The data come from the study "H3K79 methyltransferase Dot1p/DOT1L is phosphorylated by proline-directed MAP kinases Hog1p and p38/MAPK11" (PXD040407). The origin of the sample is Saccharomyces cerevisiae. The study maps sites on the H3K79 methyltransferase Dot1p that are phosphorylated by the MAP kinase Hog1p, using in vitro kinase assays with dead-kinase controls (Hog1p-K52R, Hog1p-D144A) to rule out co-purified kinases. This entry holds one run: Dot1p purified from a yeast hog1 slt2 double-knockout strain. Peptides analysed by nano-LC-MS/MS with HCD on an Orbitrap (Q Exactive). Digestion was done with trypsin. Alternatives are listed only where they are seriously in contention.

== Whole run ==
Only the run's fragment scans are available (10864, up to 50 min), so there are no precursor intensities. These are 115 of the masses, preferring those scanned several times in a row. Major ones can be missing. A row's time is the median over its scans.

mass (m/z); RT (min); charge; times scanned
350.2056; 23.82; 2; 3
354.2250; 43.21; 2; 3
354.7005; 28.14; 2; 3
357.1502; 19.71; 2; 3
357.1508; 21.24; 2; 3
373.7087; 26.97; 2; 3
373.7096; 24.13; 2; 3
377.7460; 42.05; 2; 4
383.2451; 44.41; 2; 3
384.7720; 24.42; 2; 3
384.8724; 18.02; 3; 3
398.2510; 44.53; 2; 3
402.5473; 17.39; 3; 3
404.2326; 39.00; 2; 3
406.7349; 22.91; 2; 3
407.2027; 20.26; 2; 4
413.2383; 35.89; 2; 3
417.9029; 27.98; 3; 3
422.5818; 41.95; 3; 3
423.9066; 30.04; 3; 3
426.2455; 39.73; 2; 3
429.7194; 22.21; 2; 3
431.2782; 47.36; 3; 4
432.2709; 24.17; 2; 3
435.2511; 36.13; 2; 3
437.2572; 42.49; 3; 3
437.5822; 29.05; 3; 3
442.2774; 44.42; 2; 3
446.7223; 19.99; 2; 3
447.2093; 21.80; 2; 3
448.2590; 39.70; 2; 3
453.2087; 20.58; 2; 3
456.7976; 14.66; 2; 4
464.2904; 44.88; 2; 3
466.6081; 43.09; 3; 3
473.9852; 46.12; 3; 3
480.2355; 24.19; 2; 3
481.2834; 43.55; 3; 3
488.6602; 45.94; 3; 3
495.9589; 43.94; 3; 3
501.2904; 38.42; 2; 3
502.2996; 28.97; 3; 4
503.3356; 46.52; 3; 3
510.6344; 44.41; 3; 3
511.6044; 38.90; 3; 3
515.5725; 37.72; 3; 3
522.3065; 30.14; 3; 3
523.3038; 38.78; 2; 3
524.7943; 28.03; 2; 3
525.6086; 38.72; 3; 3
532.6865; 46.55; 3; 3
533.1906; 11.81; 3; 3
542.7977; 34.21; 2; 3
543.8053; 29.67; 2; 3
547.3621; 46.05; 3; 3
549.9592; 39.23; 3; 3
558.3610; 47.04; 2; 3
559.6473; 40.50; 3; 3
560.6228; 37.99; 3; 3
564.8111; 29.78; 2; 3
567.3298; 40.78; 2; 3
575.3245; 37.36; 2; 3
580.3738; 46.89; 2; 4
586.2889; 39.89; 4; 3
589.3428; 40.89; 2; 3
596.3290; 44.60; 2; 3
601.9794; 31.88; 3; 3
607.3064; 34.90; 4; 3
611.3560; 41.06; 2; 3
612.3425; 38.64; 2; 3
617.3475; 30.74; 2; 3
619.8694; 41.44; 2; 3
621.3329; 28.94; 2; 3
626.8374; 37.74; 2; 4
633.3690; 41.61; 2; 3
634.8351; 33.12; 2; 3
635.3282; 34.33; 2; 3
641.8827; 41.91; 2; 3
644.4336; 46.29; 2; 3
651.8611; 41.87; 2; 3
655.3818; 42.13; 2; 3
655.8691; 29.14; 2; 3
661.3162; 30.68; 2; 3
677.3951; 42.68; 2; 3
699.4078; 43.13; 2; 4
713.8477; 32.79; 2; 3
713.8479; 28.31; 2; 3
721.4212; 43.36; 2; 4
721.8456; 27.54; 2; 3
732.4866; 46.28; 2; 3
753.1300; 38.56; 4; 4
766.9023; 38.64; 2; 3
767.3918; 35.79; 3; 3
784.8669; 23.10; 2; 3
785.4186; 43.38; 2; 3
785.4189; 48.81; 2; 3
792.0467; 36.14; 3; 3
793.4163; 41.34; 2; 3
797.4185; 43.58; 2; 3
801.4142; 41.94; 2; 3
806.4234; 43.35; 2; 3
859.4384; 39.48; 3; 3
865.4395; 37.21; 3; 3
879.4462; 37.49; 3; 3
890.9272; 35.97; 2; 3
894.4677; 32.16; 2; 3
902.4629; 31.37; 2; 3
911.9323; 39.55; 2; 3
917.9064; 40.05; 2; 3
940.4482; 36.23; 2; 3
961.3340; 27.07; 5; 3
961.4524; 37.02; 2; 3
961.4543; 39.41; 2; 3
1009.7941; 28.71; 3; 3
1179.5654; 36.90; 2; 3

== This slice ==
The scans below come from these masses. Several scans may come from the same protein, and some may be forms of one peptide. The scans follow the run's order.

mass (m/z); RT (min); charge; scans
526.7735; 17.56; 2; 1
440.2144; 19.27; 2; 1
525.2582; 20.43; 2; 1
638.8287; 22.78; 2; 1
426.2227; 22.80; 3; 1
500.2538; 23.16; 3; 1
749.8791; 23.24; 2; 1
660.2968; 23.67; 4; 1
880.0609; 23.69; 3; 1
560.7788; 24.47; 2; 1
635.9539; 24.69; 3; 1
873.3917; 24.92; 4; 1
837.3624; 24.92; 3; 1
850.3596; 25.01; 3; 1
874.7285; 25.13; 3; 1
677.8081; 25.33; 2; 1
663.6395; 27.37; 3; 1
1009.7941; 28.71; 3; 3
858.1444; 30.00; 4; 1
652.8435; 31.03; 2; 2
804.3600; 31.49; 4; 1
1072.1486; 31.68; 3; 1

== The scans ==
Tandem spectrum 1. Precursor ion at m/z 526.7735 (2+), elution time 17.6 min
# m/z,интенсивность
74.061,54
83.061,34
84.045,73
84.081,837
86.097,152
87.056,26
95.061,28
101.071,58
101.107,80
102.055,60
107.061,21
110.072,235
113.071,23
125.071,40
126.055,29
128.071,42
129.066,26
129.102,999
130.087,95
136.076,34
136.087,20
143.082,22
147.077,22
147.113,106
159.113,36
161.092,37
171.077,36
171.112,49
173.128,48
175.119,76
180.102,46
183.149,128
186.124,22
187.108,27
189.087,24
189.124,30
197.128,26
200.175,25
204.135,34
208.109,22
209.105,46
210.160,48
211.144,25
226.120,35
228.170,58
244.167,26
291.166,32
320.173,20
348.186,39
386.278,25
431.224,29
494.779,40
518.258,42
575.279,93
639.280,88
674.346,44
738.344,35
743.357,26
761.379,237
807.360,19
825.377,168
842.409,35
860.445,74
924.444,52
Putative IDs:
- KVSVGSM[Oxidation]GSGK 99%
Peak labels: y1 = 147.11, y2 = 204.14, y3 = 291.17, y4 = 348.19, y7 = 639.28, y8 = 738.34, y9 = 825.38, y10 = 924.44, b2 = 228.17, y1-18 = 129.10, y1-17 = 130.09, y2-18 = 186.12, y2-17 = 187.11, y5-64 = 431.22, y7-64 = 575.28, y8-64 = 674.35, y9-64 = 761.38, y9-18 = 807.36, y10-64 = 860.45, b2-18 = 210.16, b2-17 = 211.14, a1 = 101.11, a2 = 200.18, precursor-17^2 = 518.26, K-17 immonium = 84.08

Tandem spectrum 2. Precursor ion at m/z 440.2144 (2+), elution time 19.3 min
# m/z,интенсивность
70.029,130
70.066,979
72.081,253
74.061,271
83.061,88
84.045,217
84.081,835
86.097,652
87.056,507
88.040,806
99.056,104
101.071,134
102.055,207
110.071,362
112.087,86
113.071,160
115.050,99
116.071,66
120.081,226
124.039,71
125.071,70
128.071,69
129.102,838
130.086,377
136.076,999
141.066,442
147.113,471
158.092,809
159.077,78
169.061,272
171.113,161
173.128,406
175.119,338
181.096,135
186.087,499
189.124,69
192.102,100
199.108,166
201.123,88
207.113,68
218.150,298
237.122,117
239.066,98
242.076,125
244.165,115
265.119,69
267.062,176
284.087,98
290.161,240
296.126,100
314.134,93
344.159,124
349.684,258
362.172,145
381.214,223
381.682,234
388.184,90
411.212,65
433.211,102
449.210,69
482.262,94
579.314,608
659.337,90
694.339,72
Putative IDs:
- NADPTYAK 99%
Peak labels: y1 = 147.11, y2 = 218.15, y3 = 381.21, y4 = 482.26, y5 = 579.31, y5^2 = 290.16, y6 = 694.34, b2 = 186.09, y1-18 = 129.10, y1-17 = 130.09, y2-17 = 201.12, b2-17 = 169.06, b3-17 = 284.09, a1 = 87.06, a2 = 158.09, internal PT-28 = 171.11, internal PT-18 = 181.10, internal PT = 199.11, internal TY-28 = 237.12, internal TY = 265.12, internal DPT-18 = 296.13, internal DPT = 314.13, internal PTY-18 = 344.16, internal PTY = 362.17, internal PTYA = 433.21, P immonium = 70.07, T immonium = 74.06, K-17 immonium = 84.08, D immonium = 88.04, Y immonium = 136.08

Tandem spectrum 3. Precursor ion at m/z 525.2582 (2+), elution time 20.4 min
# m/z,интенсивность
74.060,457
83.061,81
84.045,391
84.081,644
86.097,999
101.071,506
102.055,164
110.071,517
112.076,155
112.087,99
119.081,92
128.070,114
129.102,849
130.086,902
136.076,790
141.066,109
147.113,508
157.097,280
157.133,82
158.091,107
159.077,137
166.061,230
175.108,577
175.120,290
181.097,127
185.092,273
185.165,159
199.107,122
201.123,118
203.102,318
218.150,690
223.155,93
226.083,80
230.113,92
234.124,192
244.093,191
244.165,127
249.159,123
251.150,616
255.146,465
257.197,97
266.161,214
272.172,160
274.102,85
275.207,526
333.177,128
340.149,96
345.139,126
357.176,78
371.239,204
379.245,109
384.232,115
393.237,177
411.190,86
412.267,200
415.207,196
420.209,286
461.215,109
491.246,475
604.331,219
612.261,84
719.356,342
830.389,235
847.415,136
Putative IDs:
- TTQDIASDAK 99%
Peak labels: y1 = 147.11, y2 = 218.15, y3 = 333.18, y4 = 420.21, y5 = 491.25, y6 = 604.33, y7 = 719.36, y8 = 847.42, b2 = 203.10, y1-18 = 129.10, y1-17 = 130.09, y2-17 = 201.12, y8-17 = 830.39, y8-18^2 = 415.21, b2-18 = 185.09, a1 = 74.06, a2 = 175.11, internal ASD = 274.10, internal TQD = 345.14, internal QDI = 357.18, Q-17 immonium = 84.05, K-17 immonium = 84.08, L/I immonium = 86.10, Q immonium = 101.07

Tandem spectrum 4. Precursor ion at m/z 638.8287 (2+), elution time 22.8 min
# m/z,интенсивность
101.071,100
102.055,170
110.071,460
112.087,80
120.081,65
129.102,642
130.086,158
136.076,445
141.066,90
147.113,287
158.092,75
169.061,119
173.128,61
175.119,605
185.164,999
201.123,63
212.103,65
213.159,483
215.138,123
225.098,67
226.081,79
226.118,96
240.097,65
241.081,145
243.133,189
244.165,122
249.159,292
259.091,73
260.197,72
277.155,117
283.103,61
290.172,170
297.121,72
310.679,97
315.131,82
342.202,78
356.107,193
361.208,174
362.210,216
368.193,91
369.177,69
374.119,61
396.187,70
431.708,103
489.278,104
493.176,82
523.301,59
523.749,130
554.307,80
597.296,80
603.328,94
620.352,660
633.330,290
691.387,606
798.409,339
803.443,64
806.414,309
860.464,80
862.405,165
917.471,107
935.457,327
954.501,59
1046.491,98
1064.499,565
Putative IDs:
- VLEEDAPGYKR 99%
Peak labels: y1 = 175.12, y4 = 523.30, y5 = 620.35, y5^2 = 310.68, y6 = 691.39, y7 = 806.41, y8 = 935.46, y9 = 1064.50, b2 = 213.16, b3 = 342.20, y1-17 = 158.09, y5-17 = 603.33, y9-18 = 1046.49, y9-18^2 = 523.75, a2 = 185.16, internal LE-28 = 215.14, internal APG = 226.12, internal EE-18 = 241.08, internal LE = 243.13, internal EE = 259.09, internal EED-18 = 356.11, internal EED = 374.12, E immonium = 102.06, R-17 immonium = 112.09, Y immonium = 136.08

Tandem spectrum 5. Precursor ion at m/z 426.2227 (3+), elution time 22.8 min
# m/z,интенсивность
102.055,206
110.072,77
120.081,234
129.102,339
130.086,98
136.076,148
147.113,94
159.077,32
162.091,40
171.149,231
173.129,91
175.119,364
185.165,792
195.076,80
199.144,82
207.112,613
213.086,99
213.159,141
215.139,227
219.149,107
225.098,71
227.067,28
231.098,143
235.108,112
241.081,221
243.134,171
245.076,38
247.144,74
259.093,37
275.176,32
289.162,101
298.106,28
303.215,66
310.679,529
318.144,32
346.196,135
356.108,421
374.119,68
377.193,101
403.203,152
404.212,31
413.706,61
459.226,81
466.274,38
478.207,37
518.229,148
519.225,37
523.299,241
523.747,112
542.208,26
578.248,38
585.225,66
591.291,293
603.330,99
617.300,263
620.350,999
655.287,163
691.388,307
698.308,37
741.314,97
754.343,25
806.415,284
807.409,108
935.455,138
The same neutral mass as scan 4, at another charge and at about the same time. Shared peaks include scan 4's b2, y1, y4, y5, y5^2, y6, y7 and y8.
Putative IDs:
- VLEEDAPGYKR 99%
Peak labels: y1 = 175.12, y2 = 303.22, y3 = 466.27, y4 = 523.30, y5 = 620.35, y5^2 = 310.68, y6 = 691.39, y6^2 = 346.20, y7 = 806.42, y8 = 935.46, b2 = 213.16, y5-17 = 603.33, y8-18^2 = 459.23, y9-18^2 = 523.75, a2 = 185.17, internal LE-28 = 215.14, internal ED-18 = 227.07, internal EE-28 = 231.10, internal EE-18 = 241.08, internal LE = 243.13, internal ED = 245.08, internal EE = 259.09, internal PGY = 318.14, internal EED-18 = 356.11, internal EED = 374.12, E immonium = 102.06, Y immonium = 136.08

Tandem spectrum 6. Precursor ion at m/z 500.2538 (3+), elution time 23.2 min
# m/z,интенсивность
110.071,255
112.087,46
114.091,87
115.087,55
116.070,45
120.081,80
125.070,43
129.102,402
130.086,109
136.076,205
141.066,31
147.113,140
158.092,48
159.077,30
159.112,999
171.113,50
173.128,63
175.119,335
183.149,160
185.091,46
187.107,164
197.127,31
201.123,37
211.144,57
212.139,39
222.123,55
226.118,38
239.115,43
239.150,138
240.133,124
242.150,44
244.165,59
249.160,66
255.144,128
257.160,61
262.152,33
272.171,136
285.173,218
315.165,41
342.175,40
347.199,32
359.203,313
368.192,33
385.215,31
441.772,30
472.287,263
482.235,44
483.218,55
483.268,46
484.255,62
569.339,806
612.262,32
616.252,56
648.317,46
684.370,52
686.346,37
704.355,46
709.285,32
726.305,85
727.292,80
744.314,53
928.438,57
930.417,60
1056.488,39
Putative IDs:
- SVQKQDEDPLSPR 99%
Peak labels: y1 = 175.12, y2 = 272.17, y3 = 359.20, y4 = 472.29, y5 = 569.34, y5^2 = 285.17, y6 = 684.37, y8 = 928.44, y9 = 1056.49, b2 = 187.11, b3 = 315.17, b6 = 686.35, b8 = 930.42, y1-17 = 158.09, y2-17 = 255.14, y3-17 = 342.18, y11-17^2 = 648.32, a2 = 159.11, internal LS-28 = 173.13, internal PL-28 = 183.15, internal SP = 185.09, internal LS = 201.12, internal PL = 211.14, internal QK = 257.16, R-17 immonium = 112.09

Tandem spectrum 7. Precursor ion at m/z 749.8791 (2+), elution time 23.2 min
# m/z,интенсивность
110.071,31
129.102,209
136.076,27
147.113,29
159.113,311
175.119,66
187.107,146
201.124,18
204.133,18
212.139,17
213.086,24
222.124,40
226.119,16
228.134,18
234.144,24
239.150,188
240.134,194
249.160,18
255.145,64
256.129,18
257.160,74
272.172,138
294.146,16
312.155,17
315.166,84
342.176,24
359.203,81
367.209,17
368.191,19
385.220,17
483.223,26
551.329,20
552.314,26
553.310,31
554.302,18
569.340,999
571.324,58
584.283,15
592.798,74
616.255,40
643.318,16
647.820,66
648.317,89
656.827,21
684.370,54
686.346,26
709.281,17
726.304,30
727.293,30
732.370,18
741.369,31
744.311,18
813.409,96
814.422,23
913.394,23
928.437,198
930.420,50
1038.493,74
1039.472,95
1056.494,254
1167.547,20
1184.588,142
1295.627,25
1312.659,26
The same neutral mass as scan 6, at another charge and at about the same time. The peaks in common include scan 6's b8, y1, y2, y3, y5, y6, y8 and y9.
Putative IDs:
- SVQKQDEDPLSPR 99%
Peak labels: y1 = 175.12, y2 = 272.17, y3 = 359.20, y5 = 569.34, y6 = 684.37, y7 = 813.41, y8 = 928.44, y9 = 1056.49, y10 = 1184.59, y10^2 = 592.80, y11 = 1312.66, y11^2 = 656.83, b2 = 187.11, b3 = 315.17, b5 = 571.32, b6 = 686.35, b8 = 930.42, y2-17 = 255.15, y3-17 = 342.18, y5-18 = 551.33, y5-17 = 552.31, y9-18 = 1038.49, y9-17 = 1039.47, y10-17^2 = 584.28, y11-17 = 1295.63, y11-18^2 = 647.82, y11-17^2 = 648.32, b5-18 = 553.31, b8-17 = 913.39, a2 = 159.11, precursor-17^2 = 741.37, internal LS = 201.12, internal DP = 213.09, internal VQ = 228.13, internal QK = 257.16, internal QKQ = 385.22

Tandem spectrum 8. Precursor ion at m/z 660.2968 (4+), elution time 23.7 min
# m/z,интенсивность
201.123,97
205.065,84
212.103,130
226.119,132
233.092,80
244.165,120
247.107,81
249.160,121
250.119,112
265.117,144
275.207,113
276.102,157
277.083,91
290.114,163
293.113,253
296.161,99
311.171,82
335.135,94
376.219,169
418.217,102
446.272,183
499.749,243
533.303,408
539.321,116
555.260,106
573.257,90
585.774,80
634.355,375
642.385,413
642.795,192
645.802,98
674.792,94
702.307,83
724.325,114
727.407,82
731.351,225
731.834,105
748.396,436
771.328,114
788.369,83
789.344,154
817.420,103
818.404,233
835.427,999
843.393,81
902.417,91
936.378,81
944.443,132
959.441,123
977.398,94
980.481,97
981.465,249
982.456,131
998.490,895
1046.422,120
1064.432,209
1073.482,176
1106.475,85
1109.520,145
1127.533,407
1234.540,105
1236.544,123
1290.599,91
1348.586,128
Putative IDs:
- AGM[Oxidation]ETARDESLGNYEYSNTSGNKK 99%
Peak labels: y2 = 275.21, y4 = 446.27, y5 = 533.30, y6 = 634.36, y7 = 748.40, y8 = 835.43, y8^2 = 418.22, y9 = 998.49, y9^2 = 499.75, y10 = 1127.53, y11 = 1290.60, y11^2 = 645.80, y21^3 = 788.37, b3 = 276.10, b9 = 977.40, b10 = 1064.43, b12 = 1234.54, b13 = 1348.59, b13^2 = 674.79, y8-18 = 817.42, y8-17 = 818.40, y9-18 = 980.48, y9-17 = 981.47, y10-18 = 1109.52, y10-18^2 = 555.26, b3-64 = 212.10, b10-18 = 1046.42, internal SL = 201.12, internal GM[Oxidation] = 205.07, internal YE-28 = 265.12, internal M[Oxidation]E = 277.08, internal YE = 293.11, internal GNY = 335.14

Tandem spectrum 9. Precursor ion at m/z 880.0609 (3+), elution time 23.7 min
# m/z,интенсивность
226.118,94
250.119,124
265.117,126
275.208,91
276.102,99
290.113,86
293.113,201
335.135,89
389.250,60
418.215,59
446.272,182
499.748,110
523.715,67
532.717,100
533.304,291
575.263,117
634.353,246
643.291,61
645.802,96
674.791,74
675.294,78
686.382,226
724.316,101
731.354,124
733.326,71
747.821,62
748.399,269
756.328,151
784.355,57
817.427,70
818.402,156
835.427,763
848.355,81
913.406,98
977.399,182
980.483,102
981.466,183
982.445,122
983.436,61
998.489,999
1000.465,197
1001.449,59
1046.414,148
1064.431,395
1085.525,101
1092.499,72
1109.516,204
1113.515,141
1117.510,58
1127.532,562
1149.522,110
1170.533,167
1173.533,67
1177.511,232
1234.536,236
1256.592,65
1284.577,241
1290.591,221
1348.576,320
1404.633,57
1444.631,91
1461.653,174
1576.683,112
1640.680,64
The same neutral mass as scan 8, at another charge and at about the same time. Recurring here: scan 8's y7, y8, y8^2, y9, y9^2, y10, y11 and y11^2.
Putative IDs:
- AGM[Oxidation]ETARDESLGNYEYSNTSGNKK 99%
Peak labels: y2 = 275.21, y3 = 389.25, y4 = 446.27, y5 = 533.30, y6 = 634.35, y7 = 748.40, y8 = 835.43, y8^2 = 418.22, y9 = 998.49, y9^2 = 499.75, y10 = 1127.53, y11 = 1290.59, y11^2 = 645.80, y12 = 1404.63, y13 = 1461.65, y20^2 = 1117.51, b3 = 276.10, b7 = 733.33, b8 = 848.36, b9 = 977.40, b10 = 1064.43, b10^2 = 532.72, b11 = 1177.51, b12 = 1234.54, b13 = 1348.58, b13^2 = 674.79, b14^2 = 756.33, b15 = 1640.68, y8-18 = 817.43, y8-17 = 818.40, y9-18 = 980.48, y9-17 = 981.47, y10-18 = 1109.52, y13-17 = 1444.63, y21-17^2 = 1173.53, b8-64 = 784.36, b9-64 = 913.41, b10-18 = 1046.41, b10-18^2 = 523.72, b11-64 = 1113.52, b12-64 = 1170.53, b13-64 = 1284.58, b14-17^2 = 747.82, b15-64 = 1576.68, a11 = 1149.52, internal YE-28 = 265.12, internal YE = 293.11, internal GNY = 335.14, b13^2 M+1 = 675.29

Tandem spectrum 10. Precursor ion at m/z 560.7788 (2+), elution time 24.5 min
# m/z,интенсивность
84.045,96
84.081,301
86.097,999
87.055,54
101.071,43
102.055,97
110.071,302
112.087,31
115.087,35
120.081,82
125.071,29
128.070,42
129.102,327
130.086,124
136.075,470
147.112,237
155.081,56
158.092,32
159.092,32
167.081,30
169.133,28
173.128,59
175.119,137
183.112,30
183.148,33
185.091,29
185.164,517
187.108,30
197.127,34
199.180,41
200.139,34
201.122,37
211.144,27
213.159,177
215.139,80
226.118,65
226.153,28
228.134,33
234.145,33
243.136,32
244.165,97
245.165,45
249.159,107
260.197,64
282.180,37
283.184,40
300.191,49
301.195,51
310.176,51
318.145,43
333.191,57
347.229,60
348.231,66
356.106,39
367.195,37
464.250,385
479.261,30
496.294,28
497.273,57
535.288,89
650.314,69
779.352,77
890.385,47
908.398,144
Relative to scan 4, the neutral mass is about 156.10 Da lighter. The peaks in common include scan 4's b2. Shifted by that mass: that scan's y4 to 367.20 (y3 here), y5 to 464.25 (y4 here), y6 to 535.29 (y5 here), y7 to 650.31 (y6 here), y8 to 779.35 (y7 here).
Putative IDs:
- VLEEDAPGYK 99%
Peak labels: y1 = 147.11, y2 = 310.18, y3 = 367.20, y4 = 464.25, y5 = 535.29, y6 = 650.31, y7 = 779.35, y8 = 908.40, b2 = 213.16, y1-18 = 129.10, y1-17 = 130.09, y8-18 = 890.39, a2 = 185.16, internal PG = 155.08, internal LE-28 = 215.14, internal APG = 226.12, internal LE = 243.14, internal PGY = 318.15, E-18 immonium = 84.05, K-17 immonium = 84.08, L/I immonium = 86.10, E immonium = 102.06, Y immonium = 136.08

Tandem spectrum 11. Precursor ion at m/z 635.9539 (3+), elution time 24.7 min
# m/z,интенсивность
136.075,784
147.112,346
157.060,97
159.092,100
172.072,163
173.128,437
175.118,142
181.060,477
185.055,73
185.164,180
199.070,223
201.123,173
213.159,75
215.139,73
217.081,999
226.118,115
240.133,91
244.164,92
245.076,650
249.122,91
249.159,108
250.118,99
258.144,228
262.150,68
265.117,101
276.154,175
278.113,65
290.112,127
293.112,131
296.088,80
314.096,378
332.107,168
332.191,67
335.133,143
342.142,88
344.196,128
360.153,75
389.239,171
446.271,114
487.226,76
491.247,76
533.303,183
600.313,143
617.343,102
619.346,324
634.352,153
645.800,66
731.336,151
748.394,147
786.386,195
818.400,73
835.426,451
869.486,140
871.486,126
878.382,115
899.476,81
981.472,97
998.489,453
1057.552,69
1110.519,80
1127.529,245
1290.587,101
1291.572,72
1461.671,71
Compared with scan 8, the neutral mass is about 732.32 Da lighter. Shared peaks include scan 8's y5, y6, y7, y8, y9, y10, y11 and y11^2. Shifted by that mass: scan 8's b9 to 245.08 (b2 here), b10 to 332.11 (b3 here).
Putative IDs:
- DESLGNYEYSNTSGNKK 99%
Peak labels: y1 = 147.11, y4 = 446.27, y5 = 533.30, y6 = 634.35, y7 = 748.39, y8 = 835.43, y9 = 998.49, y10 = 1127.53, y11 = 1290.59, y11^2 = 645.80, y13^2 = 731.34, b2 = 245.08, b3 = 332.11, y8-17 = 818.40, b3-18 = 314.10, a2 = 217.08, internal GN = 172.07, internal SL-28 = 173.13, internal SL = 201.12, internal SLG-18 = 240.13, internal NY-28 = 250.12, internal SLG = 258.14, internal YE-28 = 265.12, internal NY = 278.11, internal YE = 293.11, internal GNY = 335.13, internal NTSG = 360.15, Y immonium = 136.08

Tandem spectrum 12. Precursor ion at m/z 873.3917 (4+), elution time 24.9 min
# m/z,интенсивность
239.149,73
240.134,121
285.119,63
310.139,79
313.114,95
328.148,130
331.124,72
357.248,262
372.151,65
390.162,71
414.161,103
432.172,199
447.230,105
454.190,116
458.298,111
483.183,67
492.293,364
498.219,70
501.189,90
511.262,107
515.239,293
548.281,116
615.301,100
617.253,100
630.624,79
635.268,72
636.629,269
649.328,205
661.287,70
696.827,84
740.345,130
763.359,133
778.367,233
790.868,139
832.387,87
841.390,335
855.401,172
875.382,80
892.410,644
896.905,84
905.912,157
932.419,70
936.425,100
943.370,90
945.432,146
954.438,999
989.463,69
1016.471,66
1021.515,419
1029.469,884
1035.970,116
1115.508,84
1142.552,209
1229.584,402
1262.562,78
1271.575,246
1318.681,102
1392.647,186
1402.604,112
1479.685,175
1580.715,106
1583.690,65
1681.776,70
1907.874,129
Putative IDs:
- DTNTSSSQKPSEGTYPETTSYSIHNETTSQGR 99%
Peak labels: y4 = 447.23, y5 = 548.28, y6 = 649.33, y7 = 778.37, y8 = 892.41, y9 = 1029.47, y9^2 = 515.24, y10 = 1142.55, y11 = 1229.58, y11^2 = 615.30, y12 = 1392.65, y12^2 = 696.83, y13 = 1479.69, y13^2 = 740.35, y14 = 1580.72, y14^2 = 790.87, y15 = 1681.78, y15^2 = 841.39, y16^2 = 905.91, y17 = 1907.87, y17^2 = 954.44, y17^3 = 636.63, y18^2 = 1035.97, y23^2 = 1271.58, b3 = 331.12, b4 = 432.17, b15 = 1583.69, y8-17 = 875.38, y15-18^2 = 832.39, y16-18^2 = 896.91, y17-18^2 = 945.43, b3-18 = 313.11, b4-18 = 414.16, b5-18 = 501.19, b14-18 = 1402.60, internal PET-18 = 310.14, internal PET = 328.15, internal YPE = 390.16, internal PSEGTY = 635.27

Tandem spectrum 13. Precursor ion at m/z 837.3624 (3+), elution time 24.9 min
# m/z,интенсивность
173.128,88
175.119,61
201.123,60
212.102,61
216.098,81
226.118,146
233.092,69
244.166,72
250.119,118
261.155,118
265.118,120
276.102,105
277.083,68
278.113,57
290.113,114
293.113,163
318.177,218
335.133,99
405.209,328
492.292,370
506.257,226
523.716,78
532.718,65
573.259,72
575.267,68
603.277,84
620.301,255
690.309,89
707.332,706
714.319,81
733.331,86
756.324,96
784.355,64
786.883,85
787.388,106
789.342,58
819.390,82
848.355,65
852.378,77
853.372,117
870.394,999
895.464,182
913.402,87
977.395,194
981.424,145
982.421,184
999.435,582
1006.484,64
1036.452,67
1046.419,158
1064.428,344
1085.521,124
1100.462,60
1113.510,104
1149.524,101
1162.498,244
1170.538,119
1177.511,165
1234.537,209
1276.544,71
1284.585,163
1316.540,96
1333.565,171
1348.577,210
Against scan 8, the neutral mass is about 128.09 Da lighter. Recurring here: that scan's b3, b9, b10, b12 and b13. Moved by the same mass: that scan's y4 to 318.18 (y3 here), y5 to 405.21 (y4 here), y6 to 506.26 (y5 here), y7 to 620.30 (y6 here), y8 to 707.33 (y7 here).
Putative IDs:
- AGM[Oxidation]ETARDESLGNYEYSNTSGNK 99%
Peak labels: y2 = 261.16, y3 = 318.18, y4 = 405.21, y5 = 506.26, y6 = 620.30, y7 = 707.33, y8 = 870.39, y9 = 999.44, y10 = 1162.50, y11 = 1276.54, y12 = 1333.57, b3 = 276.10, b7 = 733.33, b8 = 848.36, b9 = 977.40, b10 = 1064.43, b10^2 = 532.72, b11 = 1177.51, b12 = 1234.54, b13 = 1348.58, b14^2 = 756.32, y6-17 = 603.28, y7-17 = 690.31, y8-18 = 852.38, y8-17 = 853.37, y9-18 = 981.42, y12-17 = 1316.54, b3-64 = 212.10, b8-64 = 784.36, b9-64 = 913.40, b10-18 = 1046.42, b10-18^2 = 523.72, b11-64 = 1113.51, b12-64 = 1170.54, b13-64 = 1284.59, a11 = 1149.52, internal SL-28 = 173.13, internal SL = 201.12, internal NT = 216.10, internal NY-28 = 250.12, internal YE-28 = 265.12, internal M[Oxidation]E = 277.08, internal NY = 278.11, internal YE = 293.11, internal GNY = 335.13

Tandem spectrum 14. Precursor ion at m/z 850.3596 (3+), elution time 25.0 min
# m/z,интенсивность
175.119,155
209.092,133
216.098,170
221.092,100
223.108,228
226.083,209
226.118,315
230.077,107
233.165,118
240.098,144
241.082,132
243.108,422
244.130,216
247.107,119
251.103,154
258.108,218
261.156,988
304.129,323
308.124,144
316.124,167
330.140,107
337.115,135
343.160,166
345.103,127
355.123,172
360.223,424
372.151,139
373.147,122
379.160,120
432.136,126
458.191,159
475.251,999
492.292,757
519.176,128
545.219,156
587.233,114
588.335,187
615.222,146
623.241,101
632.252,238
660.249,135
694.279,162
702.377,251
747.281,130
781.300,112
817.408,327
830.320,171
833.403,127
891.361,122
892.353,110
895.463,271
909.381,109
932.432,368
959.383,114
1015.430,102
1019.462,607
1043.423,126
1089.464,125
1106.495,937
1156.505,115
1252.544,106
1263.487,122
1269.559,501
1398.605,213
Putative IDs:
- ASYGSGGNSQNQEYSSDDNIDVNK 99%
Peak labels: y2 = 261.16, y3 = 360.22, y4 = 475.25, y5 = 588.34, y6 = 702.38, y7 = 817.41, y8 = 932.43, y9 = 1019.46, y10 = 1106.50, y11 = 1269.56, y12 = 1398.61, b4 = 379.16, b8 = 694.28, y2-17 = 244.13, y10-17 = 1089.46, b3-18 = 304.13, b10-18 = 891.36, b13-17 = 1263.49, internal SQ = 216.10, internal YG = 221.09, internal SY-28 = 223.11, internal DN = 230.08, internal QE-18 = 240.10, internal QN = 243.11, internal SY = 251.10, internal QE = 258.11, internal SYG = 308.12, internal SGGN = 316.12, internal NSQ = 330.14, internal DNI = 343.16, internal DDN = 345.10, internal NQE = 372.15, internal SDDN = 432.14, internal DDNI = 458.19

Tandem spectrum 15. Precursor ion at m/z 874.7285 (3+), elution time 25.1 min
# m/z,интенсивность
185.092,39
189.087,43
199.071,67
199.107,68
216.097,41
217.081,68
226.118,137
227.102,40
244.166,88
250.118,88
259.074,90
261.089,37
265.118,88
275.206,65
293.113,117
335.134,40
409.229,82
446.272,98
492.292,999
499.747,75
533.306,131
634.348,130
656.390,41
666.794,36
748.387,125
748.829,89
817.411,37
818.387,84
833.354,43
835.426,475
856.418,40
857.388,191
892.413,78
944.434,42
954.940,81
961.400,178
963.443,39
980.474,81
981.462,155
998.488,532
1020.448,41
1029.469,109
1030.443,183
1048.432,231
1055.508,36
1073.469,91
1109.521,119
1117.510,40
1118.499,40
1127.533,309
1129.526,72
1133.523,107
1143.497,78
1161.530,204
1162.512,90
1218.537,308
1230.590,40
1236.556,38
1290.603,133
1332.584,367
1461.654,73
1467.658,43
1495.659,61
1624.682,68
Compared with scan 8, the neutral mass is about 15.99 Da lighter. The peaks in common include scan 8's y5, y6, y7, y8, y9, y9^2, y10 and y11. Shifted by that mass, divided by the ion's charge: that scan's b9 to 961.40, b10 to 1048.43, b12 to 1218.54, b13 to 1332.58, b13^2 to 666.79.
Putative IDs:
- AGMETARDESLGNYEYSNTSGNKK 99%
Peak labels: y2 = 275.21, y4 = 446.27, y5 = 533.31, y6 = 634.35, y7 = 748.39, y8 = 835.43, y9 = 998.49, y9^2 = 499.75, y10 = 1127.53, y11 = 1290.60, y13 = 1461.65, y20^2 = 1117.51, b9 = 961.40, b10 = 1048.43, b11 = 1161.53, b12 = 1218.54, b13 = 1332.58, b13^2 = 666.79, b14 = 1495.66, b15 = 1624.68, y8-18 = 817.41, y8-17 = 818.39, y9-18 = 980.47, y9-17 = 981.46, y10-18 = 1109.52, y17-18^2 = 944.43, b11-18 = 1143.50, a11 = 1133.52, a14 = 1467.66, internal TS = 189.09, internal ES-18 = 199.07, internal NT = 216.10, internal ES = 217.08, internal ME = 261.09, internal YE-28 = 265.12, internal YE = 293.11, internal GNY = 335.13

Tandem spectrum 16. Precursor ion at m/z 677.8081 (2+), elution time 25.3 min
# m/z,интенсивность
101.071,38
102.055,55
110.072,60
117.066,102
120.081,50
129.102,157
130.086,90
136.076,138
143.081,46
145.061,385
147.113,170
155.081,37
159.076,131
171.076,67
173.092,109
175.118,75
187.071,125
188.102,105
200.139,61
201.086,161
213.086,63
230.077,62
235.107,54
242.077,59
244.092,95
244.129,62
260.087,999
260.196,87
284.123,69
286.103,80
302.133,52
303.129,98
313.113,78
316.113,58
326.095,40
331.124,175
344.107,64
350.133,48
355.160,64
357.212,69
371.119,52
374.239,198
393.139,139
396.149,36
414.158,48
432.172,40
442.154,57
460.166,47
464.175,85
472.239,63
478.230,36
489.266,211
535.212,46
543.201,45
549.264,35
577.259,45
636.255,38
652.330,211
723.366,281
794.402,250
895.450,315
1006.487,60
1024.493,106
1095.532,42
Putative IDs:
- SGDAETAAYDNIK 99%
Peak labels: y1 = 147.11, y2 = 260.20, y3 = 374.24, y4 = 489.27, y5 = 652.33, y6 = 723.37, y7 = 794.40, y8 = 895.45, y9 = 1024.49, y10 = 1095.53, b2 = 145.06, b3 = 260.09, b4 = 331.12, b5 = 460.17, y1-18 = 129.10, y1-17 = 130.09, y3-17 = 357.21, y4-17 = 472.24, y9-18 = 1006.49, b3-18 = 242.08, b4-18 = 313.11, b5-18 = 442.15, b6-18 = 543.20, a2 = 117.07, a4 = 303.13, a5 = 432.17, internal AA = 143.08, internal TA-18 = 155.08, internal DA-28 = 159.08, internal TA = 173.09, internal DA = 187.07, internal AE = 201.09, internal DN = 230.08, internal AY = 235.11, internal GDA = 244.09, internal TAA = 244.13, internal AET-18 = 284.12, internal AET = 302.13, internal DAE = 316.11, internal AYD = 350.13, internal YDN = 393.14, internal AYDN = 464.18, E immonium = 102.06, Y immonium = 136.08

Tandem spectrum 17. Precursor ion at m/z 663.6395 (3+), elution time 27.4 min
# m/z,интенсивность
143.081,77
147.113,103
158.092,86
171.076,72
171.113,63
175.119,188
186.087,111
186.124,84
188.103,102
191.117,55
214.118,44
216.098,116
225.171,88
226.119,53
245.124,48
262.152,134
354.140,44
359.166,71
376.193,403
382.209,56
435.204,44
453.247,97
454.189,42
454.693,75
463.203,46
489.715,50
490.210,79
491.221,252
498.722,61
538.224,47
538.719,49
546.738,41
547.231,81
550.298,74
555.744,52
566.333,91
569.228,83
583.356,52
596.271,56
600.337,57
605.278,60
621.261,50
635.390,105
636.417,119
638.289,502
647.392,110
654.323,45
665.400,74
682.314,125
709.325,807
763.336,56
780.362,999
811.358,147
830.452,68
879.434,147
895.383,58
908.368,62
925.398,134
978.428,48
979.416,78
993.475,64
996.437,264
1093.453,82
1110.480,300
Putative IDs:
- NTDTHLENANVAAFDNSR 99%
Peak labels: y1 = 175.12, y2 = 262.15, y3 = 376.19, y4 = 491.22, y5 = 638.29, y6 = 709.33, y7 = 780.36, y8 = 879.43, y9 = 993.48, b2 = 216.10, b5 = 569.23, b6 = 682.31, b7 = 811.36, b8 = 925.40, b8^2 = 463.20, b9 = 996.44, b9^2 = 498.72, b10 = 1110.48, b10^2 = 555.74, b11^2 = 605.28, y1-17 = 158.09, y2-17 = 245.12, y3-17 = 359.17, y5-17 = 621.26, y7-17 = 763.34, b8-17 = 908.37, b8-17^2 = 454.69, b9-18 = 978.43, b9-17 = 979.42, b9-18^2 = 489.72, b9-17^2 = 490.21, b10-17 = 1093.45, b10-18^2 = 546.74, b10-17^2 = 547.23, b11-18^2 = 596.27, a2 = 188.10, a6 = 654.32, internal AA = 143.08, internal VA = 171.11, internal NA = 186.09, internal NV-28 = 186.12, internal NV = 214.12, internal DTH = 354.14

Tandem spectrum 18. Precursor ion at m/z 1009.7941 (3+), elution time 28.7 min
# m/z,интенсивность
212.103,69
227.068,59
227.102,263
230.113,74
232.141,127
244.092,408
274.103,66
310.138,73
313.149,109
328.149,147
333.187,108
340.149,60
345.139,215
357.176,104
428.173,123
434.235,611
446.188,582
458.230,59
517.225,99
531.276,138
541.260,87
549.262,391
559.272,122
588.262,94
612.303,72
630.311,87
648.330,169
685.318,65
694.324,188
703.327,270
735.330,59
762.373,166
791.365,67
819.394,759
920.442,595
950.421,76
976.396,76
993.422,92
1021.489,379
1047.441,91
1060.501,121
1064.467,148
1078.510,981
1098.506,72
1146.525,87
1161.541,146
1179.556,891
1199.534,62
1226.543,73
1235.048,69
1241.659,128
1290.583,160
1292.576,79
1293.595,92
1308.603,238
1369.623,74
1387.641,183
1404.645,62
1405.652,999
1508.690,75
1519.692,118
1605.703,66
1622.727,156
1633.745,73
Putative IDs:
- TTQDIASDAKDFTNNPETGTTGNVDTTGR 99%
Peak labels: y2 = 232.14, y3 = 333.19, y4 = 434.24, y5 = 549.26, y6 = 648.33, y7 = 762.37, y8 = 819.39, y9 = 920.44, y10 = 1021.49, y11 = 1078.51, y12 = 1179.56, y13 = 1308.60, y14 = 1405.65, y14^2 = 703.33, y15 = 1519.69, y16 = 1633.75, y21^2 = 1098.51, y23^2 = 1199.53, y24^2 = 1235.05, b4 = 446.19, b5 = 559.27, b6 = 630.31, b11 = 1146.53, b12 = 1293.60, b14 = 1508.69, b15 = 1622.73, y11-18 = 1060.50, y12-18 = 1161.54, y13-18 = 1290.58, y14-18 = 1387.64, y14-18^2 = 694.32, y24-17^2 = 1226.54, b3-18 = 313.15, b4-18 = 428.17, b5-18 = 541.26, b6-18 = 612.30, b15-17 = 1605.70, a5 = 531.28, internal NP = 212.10, internal PE = 227.10, internal TQ = 230.11, internal QD = 244.09, internal ASD = 274.10, internal PET-18 = 310.14, internal PET = 328.15, internal TQD = 345.14, internal QDI = 357.18

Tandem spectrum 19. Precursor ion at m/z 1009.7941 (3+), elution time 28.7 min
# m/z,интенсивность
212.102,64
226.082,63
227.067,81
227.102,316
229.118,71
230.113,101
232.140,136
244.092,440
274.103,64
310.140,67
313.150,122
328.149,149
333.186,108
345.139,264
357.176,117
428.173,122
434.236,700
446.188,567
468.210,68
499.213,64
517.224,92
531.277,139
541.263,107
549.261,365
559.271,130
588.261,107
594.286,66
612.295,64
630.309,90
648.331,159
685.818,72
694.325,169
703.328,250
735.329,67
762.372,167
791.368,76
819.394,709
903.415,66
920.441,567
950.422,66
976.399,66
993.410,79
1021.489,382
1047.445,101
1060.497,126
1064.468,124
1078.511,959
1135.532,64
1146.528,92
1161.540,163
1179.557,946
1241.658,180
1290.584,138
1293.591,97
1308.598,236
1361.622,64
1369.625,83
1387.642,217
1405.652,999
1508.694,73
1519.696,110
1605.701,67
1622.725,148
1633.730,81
Same precursor as scan 18 and at about the same time. The peaks in common include scan 18's y10, y11, y12, y13, y14, y14^2, y15 and y16.
Putative IDs:
- TTQDIASDAKDFTNNPETGTTGNVDTTGR 99%
Peak labels: y2 = 232.14, y3 = 333.19, y4 = 434.24, y5 = 549.26, y6 = 648.33, y7 = 762.37, y8 = 819.39, y9 = 920.44, y10 = 1021.49, y11 = 1078.51, y12 = 1179.56, y13 = 1308.60, y14 = 1405.65, y14^2 = 703.33, y15 = 1519.70, y16 = 1633.73, b4 = 446.19, b5 = 559.27, b6 = 630.31, b11 = 1146.53, b12 = 1293.59, b14 = 1508.69, b15 = 1622.73, y11-18 = 1060.50, y12-18 = 1161.54, y13-18 = 1290.58, y14-18 = 1387.64, y14-18^2 = 694.33, b3-18 = 313.15, b4-18 = 428.17, b5-18 = 541.26, b6-18 = 612.30, b15-17 = 1605.70, a5 = 531.28, internal NP = 212.10, internal PE = 227.10, internal DI = 229.12, internal TQ = 230.11, internal QD = 244.09, internal ASD = 274.10, internal PET-18 = 310.14, internal PET = 328.15, internal TQD = 345.14, internal QDI = 357.18

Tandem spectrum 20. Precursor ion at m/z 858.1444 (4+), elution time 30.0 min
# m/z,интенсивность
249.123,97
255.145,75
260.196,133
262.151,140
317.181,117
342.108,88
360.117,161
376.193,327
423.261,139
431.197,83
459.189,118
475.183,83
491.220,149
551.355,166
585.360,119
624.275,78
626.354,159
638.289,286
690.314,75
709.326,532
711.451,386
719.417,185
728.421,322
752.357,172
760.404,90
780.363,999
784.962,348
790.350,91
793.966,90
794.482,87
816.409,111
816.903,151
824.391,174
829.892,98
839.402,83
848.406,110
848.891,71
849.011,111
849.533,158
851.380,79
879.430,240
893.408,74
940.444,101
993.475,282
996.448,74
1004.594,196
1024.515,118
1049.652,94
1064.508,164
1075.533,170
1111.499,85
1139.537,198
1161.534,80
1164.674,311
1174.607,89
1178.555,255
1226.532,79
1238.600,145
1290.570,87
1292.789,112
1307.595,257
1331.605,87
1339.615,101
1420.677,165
Relative to scan 17, the neutral mass is about 1440.65 Da heavier. Shared peaks include scan 17's y2, y3, y4, y5, y6, y7, y8 and y9.
Putative IDs:
- SKTFSSNPFDDSKNTDTHLENANVAAFDNSR 99%
Peak labels: y2 = 262.15, y3 = 376.19, y4 = 491.22, y5 = 638.29, y6 = 709.33, y7 = 780.36, y8 = 879.43, y9 = 993.48, y10 = 1064.51, y11 = 1178.56, y12 = 1307.60, y13 = 1420.68, y15^2 = 829.89, y24^2 = 1339.62, y24^3 = 893.41, b3 = 317.18, b7 = 752.36, b10 = 1111.50, b11 = 1226.53, y11-17 = 1161.53, y12-17 = 1290.57, b18-18^2 = 996.45, internal TF = 249.12, internal PFDD = 475.18

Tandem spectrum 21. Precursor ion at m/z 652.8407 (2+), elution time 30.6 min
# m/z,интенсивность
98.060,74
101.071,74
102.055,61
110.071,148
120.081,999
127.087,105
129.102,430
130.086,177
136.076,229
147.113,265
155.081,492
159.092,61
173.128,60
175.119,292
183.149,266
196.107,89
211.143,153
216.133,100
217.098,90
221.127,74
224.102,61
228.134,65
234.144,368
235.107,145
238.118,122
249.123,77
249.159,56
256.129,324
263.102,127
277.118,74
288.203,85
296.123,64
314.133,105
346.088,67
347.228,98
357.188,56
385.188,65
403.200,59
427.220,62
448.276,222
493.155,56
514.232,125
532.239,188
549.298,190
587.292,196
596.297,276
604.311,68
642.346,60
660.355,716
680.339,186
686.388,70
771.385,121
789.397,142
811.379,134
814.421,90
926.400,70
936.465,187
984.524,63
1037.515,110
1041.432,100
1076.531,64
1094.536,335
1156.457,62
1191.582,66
Putative IDs:
- IPGTFEPDTLSK 99%
Peak labels: y1 = 147.11, y2 = 234.14, y3 = 347.23, y4 = 448.28, y6 = 660.36, y7 = 789.40, y8 = 936.47, y9 = 1037.52, y10 = 1094.54, y11 = 1191.58, y11^2 = 596.30, b2 = 211.14, y1-18 = 129.10, y1-17 = 130.09, y2-18 = 216.13, y6-18 = 642.35, y7-18 = 771.39, y10-18 = 1076.53, y11-18^2 = 587.29, a2 = 183.15, internal PG-28 = 127.09, internal PG = 155.08, internal TF-28 = 221.13, internal PGT-18 = 238.12, internal TF = 249.12, internal PGT = 256.13, internal FE = 277.12, internal PDT-18 = 296.12, internal PDT = 314.13, internal PGTF = 403.20, internal PDTL = 427.22, internal PGTFE = 532.24, E immonium = 102.06, F immonium = 120.08

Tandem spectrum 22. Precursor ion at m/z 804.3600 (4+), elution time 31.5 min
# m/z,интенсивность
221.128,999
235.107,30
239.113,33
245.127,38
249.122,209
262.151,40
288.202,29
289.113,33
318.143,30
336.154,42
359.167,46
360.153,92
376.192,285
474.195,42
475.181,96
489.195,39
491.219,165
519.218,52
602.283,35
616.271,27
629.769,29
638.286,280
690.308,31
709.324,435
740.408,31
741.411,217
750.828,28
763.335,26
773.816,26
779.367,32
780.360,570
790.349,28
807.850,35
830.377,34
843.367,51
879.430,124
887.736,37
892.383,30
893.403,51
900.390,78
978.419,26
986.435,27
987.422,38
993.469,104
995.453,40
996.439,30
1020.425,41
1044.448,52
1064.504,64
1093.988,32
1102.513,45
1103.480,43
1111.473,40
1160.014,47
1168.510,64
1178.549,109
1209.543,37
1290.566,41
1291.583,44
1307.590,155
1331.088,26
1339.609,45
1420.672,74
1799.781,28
Relative to scan 20, the neutral mass is about 215.14 Da lighter. Shared peaks include that scan's y8, y9, y10, y11, y12, y13, y24^2 and y24^3.
Putative IDs:
- TFSSNPFDDSKNTDTHLENANVAAFDNSR 99%
Peak labels: y2 = 262.15, y3 = 376.19, y4 = 491.22, y5 = 638.29, y6 = 709.32, y7 = 780.36, y8 = 879.43, y9 = 993.47, y10 = 1064.50, y11 = 1178.55, y12 = 1307.59, y13 = 1420.67, y14^2 = 779.37, y20^2 = 1102.51, y24^2 = 1339.61, y24^3 = 893.40, b2 = 249.12, b3 = 336.15, b20^2 = 1111.47, b21^2 = 1168.51, y2-17 = 245.13, y3-17 = 359.17, y4-17 = 474.20, y12-17 = 1290.57, y18-17^2 = 986.44, y24-17^2 = 1331.09, b3-18 = 318.14, b5-18 = 519.22, b6-18 = 616.27, b7-18 = 763.34, a2 = 221.13, internal FS = 235.11, internal TH = 239.11, internal SSN = 289.11, internal PFD = 360.15, internal PFDD = 475.18, internal PFDDSK = 690.31

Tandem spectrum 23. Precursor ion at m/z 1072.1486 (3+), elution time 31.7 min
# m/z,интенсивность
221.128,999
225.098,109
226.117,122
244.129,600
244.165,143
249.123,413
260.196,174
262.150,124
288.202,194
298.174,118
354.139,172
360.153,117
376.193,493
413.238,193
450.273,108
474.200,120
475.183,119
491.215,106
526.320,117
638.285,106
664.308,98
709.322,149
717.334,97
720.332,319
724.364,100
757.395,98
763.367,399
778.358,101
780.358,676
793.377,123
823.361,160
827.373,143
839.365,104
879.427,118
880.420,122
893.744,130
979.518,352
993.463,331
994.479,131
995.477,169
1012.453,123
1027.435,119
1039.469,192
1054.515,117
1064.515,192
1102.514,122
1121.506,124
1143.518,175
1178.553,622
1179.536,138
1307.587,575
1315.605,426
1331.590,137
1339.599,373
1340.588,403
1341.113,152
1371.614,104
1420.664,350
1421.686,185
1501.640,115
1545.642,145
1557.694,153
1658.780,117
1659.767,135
Same neutral mass as scan 22, in a different charge state and at about the same time. Shared peaks include that scan's y8, y9, y10, y11, y12, y13, y20^2 and y24^2.
Putative IDs:
- TFSSNPFDDSKNTDTHLENANVAAFDNSR 99%
Peak labels: y2 = 262.15, y3 = 376.19, y4 = 491.22, y5 = 638.29, y6 = 709.32, y7 = 780.36, y8 = 879.43, y9 = 993.46, y10 = 1064.52, y11 = 1178.55, y12 = 1307.59, y13 = 1420.66, y15 = 1658.78, y20^2 = 1102.51, y24^2 = 1339.60, b2 = 249.12, a2 = 221.13, internal DTH = 354.14, internal PFD = 360.15, internal PFDD = 475.18

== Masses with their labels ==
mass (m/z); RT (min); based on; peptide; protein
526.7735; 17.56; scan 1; KVSVGSM[Oxidation]GSGK; HBT1
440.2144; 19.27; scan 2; NADPTYAK; HBT1
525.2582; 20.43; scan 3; TTQDIASDAK; HBT1
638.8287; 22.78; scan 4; VLEEDAPGYKR; HBT1
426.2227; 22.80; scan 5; VLEEDAPGYKR; HBT1
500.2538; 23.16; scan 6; SVQKQDEDPLSPR; HBT1
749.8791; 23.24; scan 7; SVQKQDEDPLSPR; HBT1
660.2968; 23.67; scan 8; AGM[Oxidation]ETARDESLGNYEYSNTSGNKK; HBT1
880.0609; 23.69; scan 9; AGM[Oxidation]ETARDESLGNYEYSNTSGNKK; HBT1
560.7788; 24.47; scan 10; VLEEDAPGYK; HBT1
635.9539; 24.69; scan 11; DESLGNYEYSNTSGNKK; HBT1
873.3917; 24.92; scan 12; DTNTSSSQKPSEGTYPETTSYSIHNETTSQGR; HBT1
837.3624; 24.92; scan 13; AGM[Oxidation]ETARDESLGNYEYSNTSGNK; HBT1
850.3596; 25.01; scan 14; ASYGSGGNSQNQEYSSDDNIDVNK; HBT1
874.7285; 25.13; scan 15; AGMETARDESLGNYEYSNTSGNKK; HBT1
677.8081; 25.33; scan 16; SGDAETAAYDNIK; HBT1
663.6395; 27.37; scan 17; NTDTHLENANVAAFDNSR; HBT1
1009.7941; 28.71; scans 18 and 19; TTQDIASDAKDFTNNPETGTTGNVDTTGR; HBT1
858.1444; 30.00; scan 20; SKTFSSNPFDDSKNTDTHLENANVAAFDNSR; HBT1
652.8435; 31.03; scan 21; IPGTFEPDTLSK; HBT1
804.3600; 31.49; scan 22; TFSSNPFDDSKNTDTHLENANVAAFDNSR; HBT1
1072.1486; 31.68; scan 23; TFSSNPFDDSKNTDTHLENANVAAFDNSR; HBT1

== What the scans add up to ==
- Scans 1, 2, 3, 4, 5, 6, 7, 8, 9, 10, 11, 12, 13, 14, 15, 16, 17, 18, 19, 20, 21, 22 and 23: 17 peptides of Protein HBT1 (HBT1, Q07653). These scans cover residues 649-673, 679-702, 731-759, 764-794, 803-823, 842-865, 869-879 and 922-964 of its 1046 residues.